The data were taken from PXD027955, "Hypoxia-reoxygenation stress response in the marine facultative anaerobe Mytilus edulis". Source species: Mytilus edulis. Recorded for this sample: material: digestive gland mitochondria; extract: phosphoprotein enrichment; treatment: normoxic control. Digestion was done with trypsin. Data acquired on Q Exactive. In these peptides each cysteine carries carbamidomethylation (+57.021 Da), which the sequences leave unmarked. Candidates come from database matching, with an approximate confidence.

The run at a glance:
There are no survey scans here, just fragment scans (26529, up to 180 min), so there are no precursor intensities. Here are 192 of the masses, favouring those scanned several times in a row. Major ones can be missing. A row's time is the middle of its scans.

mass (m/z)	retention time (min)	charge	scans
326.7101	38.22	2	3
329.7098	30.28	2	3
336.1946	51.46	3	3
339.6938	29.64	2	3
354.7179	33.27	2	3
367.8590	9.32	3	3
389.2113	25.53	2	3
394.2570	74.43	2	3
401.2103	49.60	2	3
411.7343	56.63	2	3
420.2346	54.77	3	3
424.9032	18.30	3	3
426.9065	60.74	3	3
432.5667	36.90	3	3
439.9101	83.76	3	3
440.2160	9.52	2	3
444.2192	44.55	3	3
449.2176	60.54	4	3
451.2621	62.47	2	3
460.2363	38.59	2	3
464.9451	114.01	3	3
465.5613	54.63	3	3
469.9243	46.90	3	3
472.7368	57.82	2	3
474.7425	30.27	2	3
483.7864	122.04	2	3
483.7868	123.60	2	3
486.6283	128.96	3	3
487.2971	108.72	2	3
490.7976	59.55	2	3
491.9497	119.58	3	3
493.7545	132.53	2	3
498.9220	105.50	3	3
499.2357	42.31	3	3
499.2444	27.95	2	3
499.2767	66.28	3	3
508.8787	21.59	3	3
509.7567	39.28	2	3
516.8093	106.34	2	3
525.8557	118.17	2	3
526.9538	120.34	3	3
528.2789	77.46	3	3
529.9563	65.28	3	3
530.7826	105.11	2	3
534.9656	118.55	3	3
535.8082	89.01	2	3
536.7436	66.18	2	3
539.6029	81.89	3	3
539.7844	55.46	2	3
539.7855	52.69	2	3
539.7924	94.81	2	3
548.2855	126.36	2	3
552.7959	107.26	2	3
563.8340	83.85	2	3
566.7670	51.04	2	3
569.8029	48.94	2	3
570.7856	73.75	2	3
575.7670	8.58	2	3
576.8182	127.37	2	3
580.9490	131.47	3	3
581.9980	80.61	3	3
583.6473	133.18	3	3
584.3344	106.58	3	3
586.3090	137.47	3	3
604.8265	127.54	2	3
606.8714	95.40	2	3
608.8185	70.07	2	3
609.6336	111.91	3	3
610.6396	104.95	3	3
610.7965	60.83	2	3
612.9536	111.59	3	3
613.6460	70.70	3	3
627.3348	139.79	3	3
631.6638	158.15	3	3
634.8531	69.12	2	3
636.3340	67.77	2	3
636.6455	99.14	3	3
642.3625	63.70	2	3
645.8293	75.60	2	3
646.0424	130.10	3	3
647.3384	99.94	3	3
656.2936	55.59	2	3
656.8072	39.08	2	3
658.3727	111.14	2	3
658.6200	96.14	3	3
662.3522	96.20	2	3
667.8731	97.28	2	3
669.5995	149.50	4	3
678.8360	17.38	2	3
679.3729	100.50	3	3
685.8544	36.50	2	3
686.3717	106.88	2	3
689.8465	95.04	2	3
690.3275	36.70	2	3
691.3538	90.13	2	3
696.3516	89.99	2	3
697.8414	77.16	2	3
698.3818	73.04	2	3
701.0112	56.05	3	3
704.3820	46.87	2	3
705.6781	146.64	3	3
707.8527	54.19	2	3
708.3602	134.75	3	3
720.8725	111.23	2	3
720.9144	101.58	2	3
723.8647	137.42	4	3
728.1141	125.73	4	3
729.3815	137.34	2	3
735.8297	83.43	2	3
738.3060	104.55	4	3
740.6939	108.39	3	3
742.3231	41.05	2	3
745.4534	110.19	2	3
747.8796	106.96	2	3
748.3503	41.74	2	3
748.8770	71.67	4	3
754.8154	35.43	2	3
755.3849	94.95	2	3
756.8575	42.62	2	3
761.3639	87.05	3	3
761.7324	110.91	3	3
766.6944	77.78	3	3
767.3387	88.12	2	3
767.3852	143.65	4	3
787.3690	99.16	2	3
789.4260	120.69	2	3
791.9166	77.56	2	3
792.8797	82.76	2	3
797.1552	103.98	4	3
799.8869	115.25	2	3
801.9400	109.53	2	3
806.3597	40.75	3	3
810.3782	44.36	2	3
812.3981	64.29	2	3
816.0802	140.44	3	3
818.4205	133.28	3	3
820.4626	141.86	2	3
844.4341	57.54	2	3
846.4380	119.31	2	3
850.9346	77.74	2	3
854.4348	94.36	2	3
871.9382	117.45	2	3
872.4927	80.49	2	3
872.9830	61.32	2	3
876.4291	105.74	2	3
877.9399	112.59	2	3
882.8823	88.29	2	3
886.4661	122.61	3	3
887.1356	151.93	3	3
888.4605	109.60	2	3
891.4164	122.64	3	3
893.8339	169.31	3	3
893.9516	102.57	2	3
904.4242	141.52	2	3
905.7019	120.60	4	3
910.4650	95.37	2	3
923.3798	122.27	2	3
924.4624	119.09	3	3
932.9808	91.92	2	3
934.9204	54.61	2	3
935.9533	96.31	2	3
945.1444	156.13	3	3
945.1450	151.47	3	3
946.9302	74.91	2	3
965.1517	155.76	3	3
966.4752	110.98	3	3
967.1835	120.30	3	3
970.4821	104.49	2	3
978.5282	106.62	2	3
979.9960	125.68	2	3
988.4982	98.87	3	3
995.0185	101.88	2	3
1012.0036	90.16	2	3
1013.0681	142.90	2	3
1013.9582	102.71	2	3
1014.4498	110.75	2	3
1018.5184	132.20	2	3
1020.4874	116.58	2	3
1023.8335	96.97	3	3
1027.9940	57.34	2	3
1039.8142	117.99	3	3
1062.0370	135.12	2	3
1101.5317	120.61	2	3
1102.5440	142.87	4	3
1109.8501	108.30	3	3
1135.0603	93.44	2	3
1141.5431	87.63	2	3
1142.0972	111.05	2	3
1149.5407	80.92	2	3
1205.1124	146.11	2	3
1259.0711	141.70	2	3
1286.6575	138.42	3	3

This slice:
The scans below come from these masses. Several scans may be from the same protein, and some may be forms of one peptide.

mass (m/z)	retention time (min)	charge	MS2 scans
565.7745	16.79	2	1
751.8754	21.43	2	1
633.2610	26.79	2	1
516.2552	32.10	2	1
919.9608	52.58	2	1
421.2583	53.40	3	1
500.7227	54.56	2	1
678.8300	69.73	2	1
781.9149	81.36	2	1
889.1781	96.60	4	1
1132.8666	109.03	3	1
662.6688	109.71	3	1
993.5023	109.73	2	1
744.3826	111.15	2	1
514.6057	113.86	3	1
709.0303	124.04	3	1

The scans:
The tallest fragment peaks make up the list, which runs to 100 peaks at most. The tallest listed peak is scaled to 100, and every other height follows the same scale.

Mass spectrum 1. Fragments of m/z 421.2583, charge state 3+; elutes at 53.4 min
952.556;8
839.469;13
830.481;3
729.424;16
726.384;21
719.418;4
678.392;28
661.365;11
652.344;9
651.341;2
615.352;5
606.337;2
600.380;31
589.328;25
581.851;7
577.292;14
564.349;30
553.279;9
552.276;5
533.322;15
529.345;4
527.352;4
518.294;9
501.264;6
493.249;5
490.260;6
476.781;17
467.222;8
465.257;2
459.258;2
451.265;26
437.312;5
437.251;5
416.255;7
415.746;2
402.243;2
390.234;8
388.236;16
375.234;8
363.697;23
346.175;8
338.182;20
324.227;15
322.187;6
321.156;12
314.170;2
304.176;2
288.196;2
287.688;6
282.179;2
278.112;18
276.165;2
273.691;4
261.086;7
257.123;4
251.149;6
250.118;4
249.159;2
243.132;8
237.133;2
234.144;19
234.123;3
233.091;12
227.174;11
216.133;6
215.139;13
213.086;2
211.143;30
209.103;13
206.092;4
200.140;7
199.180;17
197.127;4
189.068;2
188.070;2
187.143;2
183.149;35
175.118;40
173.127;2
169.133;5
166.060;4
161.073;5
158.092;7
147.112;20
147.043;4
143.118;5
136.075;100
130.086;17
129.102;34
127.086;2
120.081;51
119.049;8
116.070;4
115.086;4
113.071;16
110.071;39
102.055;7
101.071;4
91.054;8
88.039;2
Annotation: {"147.112": "y1 +K", "234.144": "y2 +S", "390.234": "y4 +GV", "518.294": "y5 +Q", "589.328": "y6 +A", "726.384": "y7 +H", "363.697": "y7(2+)", "839.469": "y8 +L", "952.556": "y9 +L", "476.781": "y9(2+)", "533.322": "y10(2+) +L", "581.851": "y11(2+) +P", "388.236": "y11(3+)", "197.127": "b2 +VP", "129.102": "y1-H2O", "130.086": "y1-NH3", "216.133": "y2-H2O", "501.264": "y5-NH3", "169.133": "a2", "257.123": "AQG internal", "322.187": "LHA internal", "324.227": "PLL internal", "437.312": "PLLL internal", "101.071": "immonium Q", "110.071": "immonium H"}
Call: VPLLLHAQGVSK
Estimated confidence: high, 99%

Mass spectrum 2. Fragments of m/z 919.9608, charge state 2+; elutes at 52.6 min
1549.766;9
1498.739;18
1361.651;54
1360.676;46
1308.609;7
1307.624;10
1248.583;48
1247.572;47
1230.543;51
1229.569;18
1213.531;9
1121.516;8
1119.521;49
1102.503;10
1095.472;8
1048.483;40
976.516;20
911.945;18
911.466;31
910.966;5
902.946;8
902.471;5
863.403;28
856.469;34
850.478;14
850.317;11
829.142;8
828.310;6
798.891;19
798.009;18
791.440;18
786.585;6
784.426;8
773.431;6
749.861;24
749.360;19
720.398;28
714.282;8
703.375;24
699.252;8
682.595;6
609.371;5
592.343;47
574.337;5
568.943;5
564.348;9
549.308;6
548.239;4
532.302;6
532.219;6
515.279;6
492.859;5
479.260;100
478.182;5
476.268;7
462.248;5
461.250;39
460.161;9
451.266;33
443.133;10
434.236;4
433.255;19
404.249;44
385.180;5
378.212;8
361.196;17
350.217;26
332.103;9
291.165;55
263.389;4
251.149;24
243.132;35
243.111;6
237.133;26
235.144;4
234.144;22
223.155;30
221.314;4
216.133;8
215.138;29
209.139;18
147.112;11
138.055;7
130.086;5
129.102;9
Annotation: {"147.112": "y1 +K", "234.144": "y2 +S", "291.165": "y3 +G", "404.249": "y4 +I", "532.302": "y5 +Q", "703.375": "y7 +GN", "863.403": "y8 +C", "1048.483": "y10 +GQ", "1119.521": "y11 +A", "1247.572": "y12 +Q", "1360.676": "y13 +I", "749.360": "y14(2+) +H", "798.891": "y15(2+) +V", "243.132": "b2 +EI", "479.260": "b4 +VH", "592.343": "b5 +I", "720.398": "b6 +Q", "791.440": "b7 +A", "976.516": "b9 +GQ", "1307.624": "b12 +CGN", "129.102": "y1-H2O", "130.086": "y1-NH3", "216.133": "y2-H2O", "515.279": "y5-NH3", "1102.503": "y11-NH3", "1229.569": "y12-H2O", "1230.543": "y12-NH3", "461.250": "b4-H2O", "574.337": "b5-H2O", "773.431": "b7-H2O", "215.138": "a2", "451.266": "a4", "564.348": "a5", "910.966": "prec-H2O(2+)", "209.139": "VH-CO internal", "223.155": "HI-CO internal", "237.133": "VH internal", "251.149": "HI internal", "332.103": "CGN internal", "350.217": "IVH internal", "385.180": "QAGQ internal", "460.161": "QCGN internal", "749.861": "y14(2+)+i", "1248.583": "y12+i"}
Call: EIVHIQAGQCGNQIGSK
Estimated confidence: high, 99%

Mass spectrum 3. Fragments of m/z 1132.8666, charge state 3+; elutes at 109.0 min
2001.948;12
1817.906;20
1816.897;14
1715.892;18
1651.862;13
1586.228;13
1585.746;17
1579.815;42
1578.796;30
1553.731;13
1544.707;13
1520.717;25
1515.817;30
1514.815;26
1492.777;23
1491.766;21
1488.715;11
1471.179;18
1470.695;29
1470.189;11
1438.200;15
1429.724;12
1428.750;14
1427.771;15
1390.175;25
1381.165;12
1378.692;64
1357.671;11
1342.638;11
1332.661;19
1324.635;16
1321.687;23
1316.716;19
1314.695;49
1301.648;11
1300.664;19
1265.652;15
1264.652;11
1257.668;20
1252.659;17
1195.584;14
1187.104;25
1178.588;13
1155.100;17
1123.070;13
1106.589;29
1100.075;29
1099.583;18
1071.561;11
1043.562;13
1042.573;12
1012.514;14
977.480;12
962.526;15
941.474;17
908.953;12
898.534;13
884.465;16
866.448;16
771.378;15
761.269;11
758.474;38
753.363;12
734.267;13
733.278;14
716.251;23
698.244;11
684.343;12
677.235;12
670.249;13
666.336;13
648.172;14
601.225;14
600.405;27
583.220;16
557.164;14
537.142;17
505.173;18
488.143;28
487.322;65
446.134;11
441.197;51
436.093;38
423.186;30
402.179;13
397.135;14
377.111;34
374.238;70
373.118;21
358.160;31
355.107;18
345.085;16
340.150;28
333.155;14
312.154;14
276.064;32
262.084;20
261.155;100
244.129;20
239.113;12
Annotation: {"261.155": "y2 +NK", "374.238": "y3 +I", "487.322": "y4 +L", "600.405": "y5 +L", "758.474": "y7 +GT", "962.526": "y9 +GM[+15.9949]", "1106.589": "y11 +GS", "1264.652": "y13 +GT", "1321.687": "y14 +G", "1378.692": "y15 +G", "1491.766": "y16 +L", "1578.796": "y17 +S", "1715.892": "y18 +H", "1816.897": "y19 +T", "908.953": "y19(2+)", "358.160": "b3 +EVE", "734.267": "b6 +TCD", "244.129": "y2-NH3", "898.534": "y9-CH4SO", "1257.668": "y14-CH4SO", "1314.695": "y15-CH4SO", "1427.771": "y16-CH4SO", "1514.815": "y17-CH4SO", "1651.862": "y18-CH4SO", "1123.070": "y23-NH3(2+)", "1187.104": "y24-NH3(2+)", "1381.165": "y27-NH3(2+)", "340.150": "b3-H2O", "441.197": "b4-H2O", "601.225": "b5-H2O", "716.251": "b6-H2O", "262.084": "GM[+15.9949]G internal", "333.155": "QGF internal", "377.111": "TCD internal", "402.179": "CLQ internal", "436.093": "CDC internal", "537.142": "TCDC internal", "1265.652": "y13+i", "1492.777": "y16+i", "1515.817": "y17-CH4SO+i", "1817.906": "y19+i"}
Call: EVETCDCLQGFQLTHSLGGGTGSGM[+15.9949]GTLLINK
Estimated confidence: high, 99%

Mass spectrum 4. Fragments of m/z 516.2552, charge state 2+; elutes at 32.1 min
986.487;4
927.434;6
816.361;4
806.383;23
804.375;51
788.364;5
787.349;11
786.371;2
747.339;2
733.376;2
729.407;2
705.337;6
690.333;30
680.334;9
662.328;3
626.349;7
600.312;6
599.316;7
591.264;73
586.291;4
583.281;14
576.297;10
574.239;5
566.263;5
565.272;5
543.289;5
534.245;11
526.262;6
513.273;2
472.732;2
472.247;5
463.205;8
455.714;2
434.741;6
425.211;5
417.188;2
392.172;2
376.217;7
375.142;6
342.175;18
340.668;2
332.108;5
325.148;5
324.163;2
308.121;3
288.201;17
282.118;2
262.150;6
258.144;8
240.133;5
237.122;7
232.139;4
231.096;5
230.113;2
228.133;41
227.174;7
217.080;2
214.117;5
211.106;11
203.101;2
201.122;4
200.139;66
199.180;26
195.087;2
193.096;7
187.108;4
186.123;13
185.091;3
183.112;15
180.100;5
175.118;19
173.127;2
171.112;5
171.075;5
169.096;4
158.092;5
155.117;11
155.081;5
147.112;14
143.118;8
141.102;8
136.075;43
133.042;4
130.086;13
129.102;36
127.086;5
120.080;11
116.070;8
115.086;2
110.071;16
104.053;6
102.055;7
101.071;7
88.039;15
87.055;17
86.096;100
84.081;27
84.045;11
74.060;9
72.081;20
Annotation: {"175.118": "y1 +R", "232.139": "y2 +G", "392.172": "y3 +C", "463.205": "y4 +A", "534.245": "y5 +A", "591.264": "y6 +G", "690.333": "y7 +V", "804.375": "y8 +N", "228.133": "b2 +NL", "342.175": "b3 +N", "158.092": "y1-NH3", "375.142": "y3-NH3", "574.239": "y6-NH3", "787.349": "y8-NH3", "211.106": "b2-NH3", "324.163": "b3-H2O", "325.148": "b3-NH3", "87.055": "a1", "200.139": "a2", "186.123": "NV-CO internal", "214.117": "NV internal", "72.081": "immonium V", "86.096": "immonium L/I", "133.042": "immonium C(cam)"}
Call: NLNVGAACGR
Estimated confidence: high, 99%

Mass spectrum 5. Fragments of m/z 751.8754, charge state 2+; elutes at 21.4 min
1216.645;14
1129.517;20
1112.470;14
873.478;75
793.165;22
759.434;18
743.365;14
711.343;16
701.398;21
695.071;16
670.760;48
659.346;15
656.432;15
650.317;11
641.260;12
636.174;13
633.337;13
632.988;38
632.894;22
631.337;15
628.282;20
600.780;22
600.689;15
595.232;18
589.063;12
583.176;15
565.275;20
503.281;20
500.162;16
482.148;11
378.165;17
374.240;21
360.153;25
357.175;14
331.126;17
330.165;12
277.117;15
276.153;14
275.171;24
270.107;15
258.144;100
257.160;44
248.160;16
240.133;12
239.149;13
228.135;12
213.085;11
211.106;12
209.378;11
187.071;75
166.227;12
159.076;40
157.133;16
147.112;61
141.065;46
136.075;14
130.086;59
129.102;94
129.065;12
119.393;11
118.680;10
Annotation: {"147.112": "y1 +K", "275.171": "y2 +Q", "374.240": "y3 +V", "503.281": "y4 +E", "631.337": "y5 +Q", "759.434": "y6 +K", "873.478": "y7 +N", "187.071": "b2 +GE", "1129.517": "b10", "129.102": "y1-H2O", "130.086": "y1-NH3", "257.160": "y2-H2O", "258.144": "y2-NH3", "270.107": "b3-H2O", "500.162": "b5-NH3", "159.076": "a2", "743.365": "prec-NH3(2+)", "228.135": "NI internal", "331.126": "TDN internal", "357.175": "QEV internal"}
Call: GETDNINKQEVQK
Estimated confidence: high, 99%

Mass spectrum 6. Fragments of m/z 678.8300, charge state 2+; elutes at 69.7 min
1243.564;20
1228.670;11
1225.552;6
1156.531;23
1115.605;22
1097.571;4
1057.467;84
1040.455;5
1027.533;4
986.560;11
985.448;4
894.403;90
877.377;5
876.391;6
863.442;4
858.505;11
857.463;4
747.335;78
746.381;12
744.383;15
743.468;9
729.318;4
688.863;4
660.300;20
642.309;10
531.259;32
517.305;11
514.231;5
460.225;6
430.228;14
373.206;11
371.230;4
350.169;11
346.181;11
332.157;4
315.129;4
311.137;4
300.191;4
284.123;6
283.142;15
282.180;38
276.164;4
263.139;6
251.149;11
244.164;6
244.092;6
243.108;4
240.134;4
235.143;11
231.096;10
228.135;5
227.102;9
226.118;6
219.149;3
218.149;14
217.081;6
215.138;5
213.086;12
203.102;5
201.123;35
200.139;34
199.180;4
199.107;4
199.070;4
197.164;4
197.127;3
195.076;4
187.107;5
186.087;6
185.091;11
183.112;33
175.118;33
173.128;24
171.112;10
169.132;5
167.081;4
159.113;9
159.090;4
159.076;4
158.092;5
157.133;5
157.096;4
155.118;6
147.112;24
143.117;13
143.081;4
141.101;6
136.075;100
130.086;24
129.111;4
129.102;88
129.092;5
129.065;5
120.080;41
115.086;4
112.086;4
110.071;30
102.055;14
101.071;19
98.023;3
Annotation: {"175.118": "y1 +R", "346.181": "y3 +GN", "460.225": "y4 +N", "531.259": "y5 +A", "660.300": "y6 +E", "747.335": "y7 +S", "894.403": "y8 +F", "1057.467": "y9 +Y", "1156.531": "y10 +V", "1243.564": "y11 +S", "201.123": "b2 +IS", "300.191": "b3 +V", "158.092": "y1-NH3", "514.231": "y5-NH3", "729.318": "y7-H2O", "876.391": "y8-H2O", "877.377": "y8-NH3", "1225.552": "y11-H2O", "183.112": "b2-H2O", "282.180": "b3-H2O", "173.128": "a2", "159.113": "SV-CO internal", "186.087": "AN internal", "187.107": "SV internal", "199.070": "SE-H2O internal", "217.081": "SE internal", "235.143": "VY-CO internal", "243.108": "ANG internal", "263.139": "VY internal", "283.142": "YF-CO internal", "311.137": "YF internal", "315.129": "EAN internal", "332.157": "SVY-H2O internal", "350.169": "SVY internal", "102.055": "immonium E", "112.086": "immonium R-NH3", "120.080": "immonium F", "129.111": "immonium R", "136.075": "immonium Y"}
Call: ISVYFSEANGNR
Estimated confidence: high, 99%

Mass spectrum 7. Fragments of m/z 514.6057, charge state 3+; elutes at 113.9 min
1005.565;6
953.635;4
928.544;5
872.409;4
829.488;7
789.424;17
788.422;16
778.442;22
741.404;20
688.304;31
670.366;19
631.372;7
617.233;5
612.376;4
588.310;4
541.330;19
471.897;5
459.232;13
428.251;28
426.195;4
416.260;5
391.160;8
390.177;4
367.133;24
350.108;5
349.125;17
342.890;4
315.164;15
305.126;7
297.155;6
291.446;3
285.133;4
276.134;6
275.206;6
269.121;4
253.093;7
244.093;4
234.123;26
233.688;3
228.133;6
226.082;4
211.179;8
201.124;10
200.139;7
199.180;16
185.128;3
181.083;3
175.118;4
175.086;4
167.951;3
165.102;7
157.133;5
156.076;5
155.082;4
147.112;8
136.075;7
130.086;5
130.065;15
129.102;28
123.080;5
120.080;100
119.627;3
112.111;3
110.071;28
Annotation: {"459.232": "y4", "688.304": "y6 +ND", "872.409": "y8 +AI", "200.139": "b2 +KA", "315.164": "b3 +D", "428.251": "b4 +L", "541.330": "b5 +I", "670.366": "b6 +E", "741.404": "b7 +A", "297.155": "b3-H2O", "157.133": "AI-CO internal", "185.128": "AI internal", "228.133": "IN internal", "253.093": "DH internal", "285.133": "HF internal", "367.133": "NDH internal", "110.071": "immonium H", "120.080": "immonium F"}
Call: KADLIEAINDHFGV
Estimated confidence: high, 99%

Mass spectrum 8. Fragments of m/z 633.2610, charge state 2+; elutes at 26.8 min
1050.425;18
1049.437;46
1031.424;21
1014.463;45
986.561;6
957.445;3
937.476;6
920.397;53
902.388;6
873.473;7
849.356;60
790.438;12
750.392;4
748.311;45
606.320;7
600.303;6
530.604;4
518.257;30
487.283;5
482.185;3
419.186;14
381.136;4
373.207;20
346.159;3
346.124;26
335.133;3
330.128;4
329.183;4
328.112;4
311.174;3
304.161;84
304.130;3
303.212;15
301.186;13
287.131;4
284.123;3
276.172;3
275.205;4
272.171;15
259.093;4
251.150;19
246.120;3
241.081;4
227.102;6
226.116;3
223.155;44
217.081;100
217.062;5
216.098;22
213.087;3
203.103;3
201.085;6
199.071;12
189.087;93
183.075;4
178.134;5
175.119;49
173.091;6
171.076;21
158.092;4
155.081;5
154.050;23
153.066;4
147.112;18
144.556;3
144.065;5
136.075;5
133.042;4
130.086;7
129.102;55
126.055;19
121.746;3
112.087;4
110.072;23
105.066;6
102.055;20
Annotation: {"175.119": "y1 +R", "304.161": "y2 +E", "419.186": "y3 +D", "518.257": "y4 +V", "748.311": "y6 +DD", "849.356": "y7 +T", "920.397": "y8 +A", "1049.437": "y9 +E", "217.081": "b2 +SE", "346.124": "b3 +E", "158.092": "y1-NH3", "902.388": "y8-H2O", "1031.424": "y9-H2O", "199.071": "b2-H2O", "328.112": "b3-H2O", "189.087": "a2", "155.081": "AT-H2O internal", "173.091": "AT internal", "183.075": "EA-H2O internal", "201.085": "EA internal", "241.081": "EE-H2O internal", "259.093": "EE internal", "330.128": "EEA internal", "102.055": "immonium E", "112.087": "immonium R-NH3"}
Call: SEEATDDVDER
Estimated confidence: high, 99%

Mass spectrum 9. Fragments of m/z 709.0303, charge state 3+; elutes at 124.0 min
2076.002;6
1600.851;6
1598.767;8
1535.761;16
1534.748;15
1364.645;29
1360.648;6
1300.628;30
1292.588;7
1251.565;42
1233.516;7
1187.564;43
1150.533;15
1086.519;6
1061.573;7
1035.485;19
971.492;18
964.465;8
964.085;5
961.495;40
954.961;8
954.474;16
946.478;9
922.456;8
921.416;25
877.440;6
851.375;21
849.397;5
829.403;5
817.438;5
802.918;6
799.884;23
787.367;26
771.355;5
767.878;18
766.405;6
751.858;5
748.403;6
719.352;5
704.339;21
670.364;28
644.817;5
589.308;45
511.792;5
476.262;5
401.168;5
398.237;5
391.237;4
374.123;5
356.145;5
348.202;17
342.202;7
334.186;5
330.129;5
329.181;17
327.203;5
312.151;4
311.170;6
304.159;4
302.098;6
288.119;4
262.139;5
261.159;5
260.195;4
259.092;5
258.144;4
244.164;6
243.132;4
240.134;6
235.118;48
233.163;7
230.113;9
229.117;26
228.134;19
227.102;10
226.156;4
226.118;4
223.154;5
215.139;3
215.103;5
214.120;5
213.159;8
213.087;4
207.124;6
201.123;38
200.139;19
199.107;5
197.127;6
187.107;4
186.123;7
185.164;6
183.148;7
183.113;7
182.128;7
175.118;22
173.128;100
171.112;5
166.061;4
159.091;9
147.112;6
Annotation: {"175.118": "y1 +R", "304.159": "y2 +E", "589.308": "y4 +WV", "704.339": "y5 +D", "851.375": "y6 +M[+15.9949]", "964.465": "y7 +I", "1035.485": "y8 +A", "1150.533": "y9 +D", "1251.565": "y10 +T", "1364.645": "y11 +I", "1598.767": "y13 +PH", "799.884": "y13(2+)", "201.123": "b2 +TV", "329.181": "b3 +Q", "787.367": "y6-CH4SO", "971.492": "y8-CH4SO", "1086.519": "y9-CH4SO", "1187.564": "y10-CH4SO", "954.474": "y16-NH3(2+)", "183.113": "b2-H2O", "311.170": "b3-H2O", "312.151": "b3-NH3", "173.128": "a2", "288.119": "TDA internal", "327.203": "VQV internal", "334.186": "VPH internal", "348.202": "PHI internal", "159.091": "immonium W"}
Call: TVQVVPHITDAIM[+15.9949]DWVER
Estimated confidence: high, 99%

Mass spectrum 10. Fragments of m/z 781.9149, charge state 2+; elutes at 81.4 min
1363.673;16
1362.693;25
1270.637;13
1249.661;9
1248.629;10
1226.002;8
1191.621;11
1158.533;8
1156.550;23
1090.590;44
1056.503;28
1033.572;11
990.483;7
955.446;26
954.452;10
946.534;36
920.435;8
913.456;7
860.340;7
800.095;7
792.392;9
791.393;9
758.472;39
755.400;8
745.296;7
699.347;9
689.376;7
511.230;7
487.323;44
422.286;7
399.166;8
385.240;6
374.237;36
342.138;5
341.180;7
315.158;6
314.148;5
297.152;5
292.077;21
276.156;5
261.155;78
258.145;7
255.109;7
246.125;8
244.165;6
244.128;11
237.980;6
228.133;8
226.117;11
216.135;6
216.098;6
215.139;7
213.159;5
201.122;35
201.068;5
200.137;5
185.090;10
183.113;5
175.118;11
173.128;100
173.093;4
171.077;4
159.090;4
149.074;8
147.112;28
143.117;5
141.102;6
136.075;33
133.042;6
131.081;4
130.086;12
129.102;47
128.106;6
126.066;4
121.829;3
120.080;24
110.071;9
Against scan 3, this peptide measures about 1833.76 Da lighter. The peaks in common include scan 3's y2, y3, y4 and y7.
Annotation: {"147.112": "y1 +K", "261.155": "y2 +N", "374.237": "y3 +I", "487.323": "y4 +L", "758.472": "y7 +GTL", "946.534": "y9 +GM", "1033.572": "y10 +S", "1090.590": "y11 +G", "1191.621": "y12 +T", "1362.693": "y15 +GGG", "201.122": "b2 +SL", "258.145": "b3 +G", "129.102": "y1-H2O", "130.086": "y1-NH3", "244.128": "y2-NH3", "183.113": "b2-H2O", "297.152": "b4-H2O", "173.128": "a2", "200.137": "IN-CO internal", "215.139": "TL internal", "216.098": "GGT internal", "228.133": "IN internal", "385.240": "GTLL internal"}
Call: SLGGGTGSGMGTLLINK
Estimated confidence: high, 99%

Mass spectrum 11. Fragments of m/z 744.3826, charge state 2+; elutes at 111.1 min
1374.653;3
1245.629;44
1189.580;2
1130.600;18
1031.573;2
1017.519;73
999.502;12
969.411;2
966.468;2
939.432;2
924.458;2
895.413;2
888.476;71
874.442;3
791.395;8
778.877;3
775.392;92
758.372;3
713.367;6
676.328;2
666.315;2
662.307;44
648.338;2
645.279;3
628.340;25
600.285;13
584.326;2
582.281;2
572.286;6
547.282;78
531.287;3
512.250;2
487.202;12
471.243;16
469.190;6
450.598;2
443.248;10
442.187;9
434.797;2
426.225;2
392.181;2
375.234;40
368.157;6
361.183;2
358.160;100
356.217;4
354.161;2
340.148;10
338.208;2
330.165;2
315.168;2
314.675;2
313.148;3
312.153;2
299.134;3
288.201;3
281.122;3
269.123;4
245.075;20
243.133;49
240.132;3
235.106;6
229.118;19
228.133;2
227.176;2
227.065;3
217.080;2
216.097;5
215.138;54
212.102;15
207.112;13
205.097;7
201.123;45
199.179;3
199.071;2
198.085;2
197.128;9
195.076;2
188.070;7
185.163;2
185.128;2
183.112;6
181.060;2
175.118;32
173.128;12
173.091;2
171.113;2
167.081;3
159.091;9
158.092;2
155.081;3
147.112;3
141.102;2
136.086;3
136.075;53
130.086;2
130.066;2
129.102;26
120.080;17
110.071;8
Annotation: {"175.118": "y1 +R", "288.201": "y2 +L", "375.234": "y3 +S", "547.282": "y5 +GD", "662.307": "y6 +D", "775.392": "y7 +L", "888.476": "y8 +I", "1017.519": "y9 +E", "1130.600": "y10 +I", "1245.629": "y11 +D", "243.133": "b2 +LE", "358.160": "b3 +D", "471.243": "b4 +I", "600.285": "b5 +E", "713.367": "b6 +I", "158.092": "y1-NH3", "645.279": "y6-NH3", "758.372": "y7-NH3", "999.502": "y9-H2O", "340.148": "b3-H2O", "215.138": "a2", "330.165": "a3", "443.248": "a4", "572.286": "a5", "173.128": "SL-CO internal", "183.112": "SL-H2O internal", "199.179": "IL-CO internal", "201.123": "SL internal", "217.080": "ED-CO internal", "227.065": "ED-H2O internal", "227.176": "IL internal", "229.118": "DI internal", "245.075": "ED internal", "338.208": "IEI-H2O internal", "356.217": "IEI internal", "487.202": "EDIE internal"}
Call: LEDIEILDGDSLR
Estimated confidence: high, 99%

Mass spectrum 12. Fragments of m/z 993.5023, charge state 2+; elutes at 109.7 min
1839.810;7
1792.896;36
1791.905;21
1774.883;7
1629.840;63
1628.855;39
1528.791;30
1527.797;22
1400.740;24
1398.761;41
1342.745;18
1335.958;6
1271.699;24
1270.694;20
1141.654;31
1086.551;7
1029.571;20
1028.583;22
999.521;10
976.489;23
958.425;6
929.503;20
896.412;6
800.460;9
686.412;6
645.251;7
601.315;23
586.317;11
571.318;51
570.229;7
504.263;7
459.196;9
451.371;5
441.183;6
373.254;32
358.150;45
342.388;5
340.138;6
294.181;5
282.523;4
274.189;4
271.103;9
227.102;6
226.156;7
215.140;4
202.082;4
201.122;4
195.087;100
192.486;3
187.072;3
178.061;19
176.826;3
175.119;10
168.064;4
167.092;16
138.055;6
Annotation: {"175.119": "y1 +R", "274.189": "y2 +V", "373.254": "y3 +V", "686.412": "y6 +VVD", "800.460": "y7 +N", "929.503": "y8 +E", "1141.654": "y10 +LV", "1270.694": "y11 +E", "1398.761": "y13 +GA", "1527.797": "y14 +E", "1628.855": "y15 +T", "1791.905": "y16 +Y", "195.087": "b2 +GH", "358.150": "b3 +Y", "459.196": "b4 +T", "958.425": "b9", "1774.883": "y16-NH3", "340.138": "b3-H2O", "441.183": "b4-H2O", "570.229": "b5-H2O", "167.092": "a2", "187.072": "EG internal", "1271.699": "y11+i", "1528.791": "y14+i", "1792.896": "y16+i"}
Call: GHYTEGAELVENVVDVVR
Estimated confidence: high, 99%

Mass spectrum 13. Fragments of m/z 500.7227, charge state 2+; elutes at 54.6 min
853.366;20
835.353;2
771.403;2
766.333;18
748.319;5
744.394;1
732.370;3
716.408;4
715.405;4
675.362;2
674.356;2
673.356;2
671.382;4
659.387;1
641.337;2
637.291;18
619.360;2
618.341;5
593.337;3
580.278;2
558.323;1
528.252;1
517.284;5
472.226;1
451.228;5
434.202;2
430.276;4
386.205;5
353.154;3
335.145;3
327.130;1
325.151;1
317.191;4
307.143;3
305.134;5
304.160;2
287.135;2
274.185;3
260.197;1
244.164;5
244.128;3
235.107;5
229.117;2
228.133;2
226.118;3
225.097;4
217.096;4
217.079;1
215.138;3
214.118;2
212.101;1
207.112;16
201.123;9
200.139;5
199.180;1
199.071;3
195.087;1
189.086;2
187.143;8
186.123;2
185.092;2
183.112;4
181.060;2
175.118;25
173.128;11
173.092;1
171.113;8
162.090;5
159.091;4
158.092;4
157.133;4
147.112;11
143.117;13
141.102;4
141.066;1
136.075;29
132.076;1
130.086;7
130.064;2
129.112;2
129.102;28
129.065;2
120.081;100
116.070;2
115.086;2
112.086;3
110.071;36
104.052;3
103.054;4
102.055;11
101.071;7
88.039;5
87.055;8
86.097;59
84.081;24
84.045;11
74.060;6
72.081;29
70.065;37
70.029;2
Annotation: {"175.118": "y1 +R", "304.160": "y2 +E", "451.228": "y3 +F", "637.291": "y5 +GE", "766.333": "y6 +E", "853.366": "y7 +S", "235.107": "b2 +FS", "158.092": "y1-NH3", "287.135": "y2-NH3", "434.202": "y3-NH3", "748.319": "y6-H2O", "835.353": "y7-H2O", "217.096": "b2-H2O", "207.112": "a2", "84.045": "immonium E-H2O", "102.055": "immonium E", "112.086": "immonium R-NH3", "120.081": "immonium F", "129.112": "immonium R"}
Call: FSEGEFER
Estimated confidence: high, 99%

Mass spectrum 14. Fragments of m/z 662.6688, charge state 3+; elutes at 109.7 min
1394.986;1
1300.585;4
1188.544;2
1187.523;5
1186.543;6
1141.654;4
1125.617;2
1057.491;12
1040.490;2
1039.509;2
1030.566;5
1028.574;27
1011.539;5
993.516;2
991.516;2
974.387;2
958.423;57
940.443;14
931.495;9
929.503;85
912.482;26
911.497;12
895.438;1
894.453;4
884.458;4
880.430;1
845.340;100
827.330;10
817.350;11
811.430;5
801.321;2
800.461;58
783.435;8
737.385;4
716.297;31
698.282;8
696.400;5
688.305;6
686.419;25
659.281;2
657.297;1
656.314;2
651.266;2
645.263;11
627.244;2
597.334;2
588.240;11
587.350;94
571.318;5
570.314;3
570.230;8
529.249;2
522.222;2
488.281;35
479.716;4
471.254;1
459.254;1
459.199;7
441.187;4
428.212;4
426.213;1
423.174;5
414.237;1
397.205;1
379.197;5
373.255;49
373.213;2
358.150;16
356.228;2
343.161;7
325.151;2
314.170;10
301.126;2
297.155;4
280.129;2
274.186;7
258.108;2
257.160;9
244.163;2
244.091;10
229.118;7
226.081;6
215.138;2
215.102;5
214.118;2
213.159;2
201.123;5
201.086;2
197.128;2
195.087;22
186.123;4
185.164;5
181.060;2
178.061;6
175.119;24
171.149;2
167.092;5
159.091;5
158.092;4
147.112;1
The same neutral mass as scan 12, at another charge and at about the same time. The peaks in common include that scan's b9, y1, y2, y3, y6, y7, y8 and y10.
Annotation: {"175.119": "y1 +R", "274.186": "y2 +V", "373.255": "y3 +V", "488.281": "y4 +D", "587.350": "y5 +V", "686.419": "y6 +V", "800.461": "y7 +N", "929.503": "y8 +E", "1028.574": "y9 +V", "1141.654": "y10 +L", "195.087": "b2 +GH", "358.150": "b3 +Y", "459.199": "b4 +T", "588.240": "b5 +E", "645.263": "b6 +G", "716.297": "b7 +A", "845.340": "b8 +E", "423.174": "b8(2+)", "958.423": "b9 +L", "479.716": "b9(2+)", "1057.491": "b10 +V", "529.249": "b10(2+)", "1186.543": "b11 +E", "1300.585": "b12 +N", "158.092": "y1-NH3", "257.160": "y2-NH3", "356.228": "y3-NH3", "471.254": "y4-NH3", "783.435": "y7-NH3", "911.497": "y8-H2O", "912.482": "y8-NH3", "1011.539": "y9-NH3", "441.187": "b4-H2O", "570.230": "b5-H2O", "698.282": "b7-H2O", "827.330": "b8-H2O", "167.092": "a2", "688.305": "a7", "817.350": "a8", "185.164": "LV-CO internal", "186.123": "NV-CO internal", "201.086": "AE internal", "201.123": "VE-CO internal", "213.159": "LV internal", "214.118": "NV internal", "215.102": "VD internal", "226.081": "EN-H2O internal", "229.118": "VE internal", "244.091": "EN internal", "258.108": "EGA internal", "314.170": "AEL internal", "325.151": "VEN-H2O internal", "343.161": "VEN internal", "428.212": "NVVD internal"}
Call: GHYTEGAELVENVVDVVR
Estimated confidence: high, 99%

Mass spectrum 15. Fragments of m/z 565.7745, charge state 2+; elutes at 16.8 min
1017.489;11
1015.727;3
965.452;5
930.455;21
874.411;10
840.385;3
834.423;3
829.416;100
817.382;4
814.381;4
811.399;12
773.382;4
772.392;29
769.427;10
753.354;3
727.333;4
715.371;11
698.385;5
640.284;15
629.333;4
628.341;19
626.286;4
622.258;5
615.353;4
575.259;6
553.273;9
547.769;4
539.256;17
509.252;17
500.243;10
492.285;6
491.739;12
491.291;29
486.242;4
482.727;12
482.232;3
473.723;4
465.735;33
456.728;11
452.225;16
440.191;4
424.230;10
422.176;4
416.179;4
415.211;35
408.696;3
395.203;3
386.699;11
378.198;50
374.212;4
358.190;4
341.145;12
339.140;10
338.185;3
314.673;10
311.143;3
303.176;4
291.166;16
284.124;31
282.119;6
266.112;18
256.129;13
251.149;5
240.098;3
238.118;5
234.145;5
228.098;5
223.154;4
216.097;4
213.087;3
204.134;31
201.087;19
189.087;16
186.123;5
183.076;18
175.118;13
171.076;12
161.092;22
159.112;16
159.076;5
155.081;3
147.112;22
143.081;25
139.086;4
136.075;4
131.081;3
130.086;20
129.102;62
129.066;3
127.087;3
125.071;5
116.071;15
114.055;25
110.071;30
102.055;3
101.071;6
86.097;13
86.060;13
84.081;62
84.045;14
Annotation: {"147.112": "y1 +K", "204.134": "y2 +G", "291.166": "y3 +S", "378.198": "y4 +S", "628.341": "y6 +HL", "314.673": "y6(2+)", "715.371": "y7 +S", "358.190": "y7(2+)", "772.392": "y8 +G", "386.699": "y8(2+)", "829.416": "y9 +G", "415.211": "y9(2+)", "930.455": "y10 +T", "465.735": "y10(2+)", "1017.489": "y11 +S", "509.252": "y11(2+)", "114.055": "b1 +[+42.0106]-A", "201.087": "b2 +S", "416.179": "b5 +TGG", "753.354": "b8 +SHL", "840.385": "b9 +S", "129.102": "y1-H2O", "130.086": "y1-NH3", "186.123": "y2-H2O", "811.399": "y9-H2O", "456.728": "y10-H2O(2+)", "500.243": "y11-H2O(2+)", "183.076": "b2-H2O", "284.124": "b3-H2O", "341.145": "b4-H2O", "622.258": "b7-H2O", "86.060": "a1", "131.081": "TG-CO internal", "159.076": "TG internal", "161.092": "ST-CO internal", "171.076": "ST-H2O internal", "189.087": "ST internal", "216.097": "TGG internal", "223.154": "HL-CO internal", "251.149": "HL internal", "282.119": "GSH internal", "338.185": "SHL internal", "339.140": "GGSH internal", "395.203": "GSHL internal", "84.081": "immonium K-NH3", "86.097": "immonium L/I", "110.071": "immonium H"}
Call: [+42.0106]-ASTGGSHLSSGK
Estimated confidence: high, 99%

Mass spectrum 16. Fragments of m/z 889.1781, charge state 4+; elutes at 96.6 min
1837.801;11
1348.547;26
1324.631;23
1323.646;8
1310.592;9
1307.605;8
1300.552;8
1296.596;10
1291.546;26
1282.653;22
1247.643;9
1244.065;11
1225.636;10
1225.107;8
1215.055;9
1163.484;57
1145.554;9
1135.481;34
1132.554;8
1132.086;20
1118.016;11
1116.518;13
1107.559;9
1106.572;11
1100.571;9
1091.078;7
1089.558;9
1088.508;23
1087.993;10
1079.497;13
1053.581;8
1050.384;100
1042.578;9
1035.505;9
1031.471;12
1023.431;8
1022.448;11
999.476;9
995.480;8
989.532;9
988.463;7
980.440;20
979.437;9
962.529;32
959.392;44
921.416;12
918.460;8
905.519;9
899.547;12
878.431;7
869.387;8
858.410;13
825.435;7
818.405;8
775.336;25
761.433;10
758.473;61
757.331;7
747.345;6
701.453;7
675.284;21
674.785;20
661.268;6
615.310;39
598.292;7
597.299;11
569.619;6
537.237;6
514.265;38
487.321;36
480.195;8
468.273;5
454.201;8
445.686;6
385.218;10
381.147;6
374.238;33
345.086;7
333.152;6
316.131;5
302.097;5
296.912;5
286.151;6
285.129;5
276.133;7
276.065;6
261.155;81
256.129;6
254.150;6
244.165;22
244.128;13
Annotation: {"261.155": "y2 +NK", "374.238": "y3 +I", "487.321": "y4 +L", "244.165": "y4(2+)", "701.453": "y6 +TL", "758.473": "y7 +G", "905.519": "y8 +M[+15.9949]", "962.529": "y9 +G", "1106.572": "y11 +GS", "286.151": "b2 +RE", "385.218": "b3 +V", "514.265": "b4 +E", "615.310": "b5 +T", "775.336": "b6 +C", "445.686": "b7(2+) +D", "1050.384": "b8 +C", "1163.484": "b9 +L", "1291.546": "b10 +Q", "1348.547": "b11 +G", "674.785": "b11(2+)", "1837.801": "b15", "1031.471": "b17(2+) +HS", "1087.993": "b18(2+) +L", "1116.518": "b19(2+) +G", "244.128": "y2-NH3", "1089.558": "y11-NH3", "1247.643": "y13-NH3", "1323.646": "y26-NH3(2+)", "597.299": "b5-H2O", "598.292": "b5-NH3", "757.331": "b6-H2O", "979.437": "b16-NH3(2+)", "1022.448": "b17-H2O(2+)", "1079.497": "b18-NH3(2+)", "1215.055": "b22-H2O(2+)", "1244.065": "b23-NH3(2+)", "747.345": "a6", "1135.481": "a9", "276.065": "CD internal", "276.133": "FQ internal", "333.152": "QGF internal", "675.284": "b11(2+)+i"}
Call: REVETCDCLQGFQLTHSLGGGTGSGM[+15.9949]GTLLINK selected as M+1
Estimated confidence: high, 99%

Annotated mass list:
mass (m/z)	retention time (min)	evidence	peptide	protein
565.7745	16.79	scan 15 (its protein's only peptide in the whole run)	[+42.0106]-ASTGGSHLSSGK	VPS33A (A0A8S3RD29) (rests on one peptide)
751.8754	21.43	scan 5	GETDNINKQEVQK	Arpin (A0A8S3U5H9)
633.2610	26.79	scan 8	SEEATDDVDER	Presenilin (A0A8S3STJ9)
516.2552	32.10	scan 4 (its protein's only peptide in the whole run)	NLNVGAACGR	chitin synthase (A0A8S3UN33) (rests on one peptide)
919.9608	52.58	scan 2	EIVHIQAGQCGNQIGSK	Tubulin beta chain (A0A8S3SIJ5)
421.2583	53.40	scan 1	VPLLLHAQGVSK	CTP synthase (A0A8S3V6Z6)
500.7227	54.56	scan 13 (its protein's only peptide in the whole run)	FSEGEFER	GDP-Man:Man(3)GlcNAc(2)-PP-Dol alpha-1,2-mannosyltransferase (A0A8S3S631) (rests on one peptide)
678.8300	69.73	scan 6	ISVYFSEANGNR	Tubulin beta chain (A0A8S3SIJ5)
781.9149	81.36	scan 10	SLGGGTGSGMGTLLINK	Tubulin beta chain (A0A8S3SIJ5)
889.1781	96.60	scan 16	REVETCDCLQGFQLTHSLGGGTGSGM[+15.9949]GTLLINK selected as M+1	Tubulin beta chain (A0A8S3SIJ5)
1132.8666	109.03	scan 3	EVETCDCLQGFQLTHSLGGGTGSGM[+15.9949]GTLLINK	Tubulin beta chain (A0A8S3SIJ5)
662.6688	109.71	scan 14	GHYTEGAELVENVVDVVR	Tubulin beta chain (A0A8S3SIJ5)
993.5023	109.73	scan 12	GHYTEGAELVENVVDVVR	Tubulin beta chain (A0A8S3SIJ5)
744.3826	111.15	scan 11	LEDIEILDGDSLR	Arpin (A0A8S3U5H9)
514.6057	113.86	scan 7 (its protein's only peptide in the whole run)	KADLIEAINDHFGV	XRCC6 (A0A8S3TRY4) (rests on one peptide)
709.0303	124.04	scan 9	TVQVVPHITDAIM[+15.9949]DWVER	CTP synthase (A0A8S3V6Z6)

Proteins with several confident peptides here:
- Scans 1 and 9: 2 peptides of CTP synthase (MEDL_62111, A0A8S3V6Z6). These scans cover residues 882-899 and 974-985 of its 1296 residues.
- Scans 2, 3, 6, 10, 12, 14 and 16: 6 peptides of Tubulin beta chain (MEDL_33611, A0A8S3SIJ5). These scans cover residues 3-19, 47-58 and 104-154 of its 446 residues.
- Scans 5 and 11: 2 peptides of Arpin (MEDL_53090, A0A8S3U5H9). These scans cover residues 104-116 and 148-160 of its 229 residues.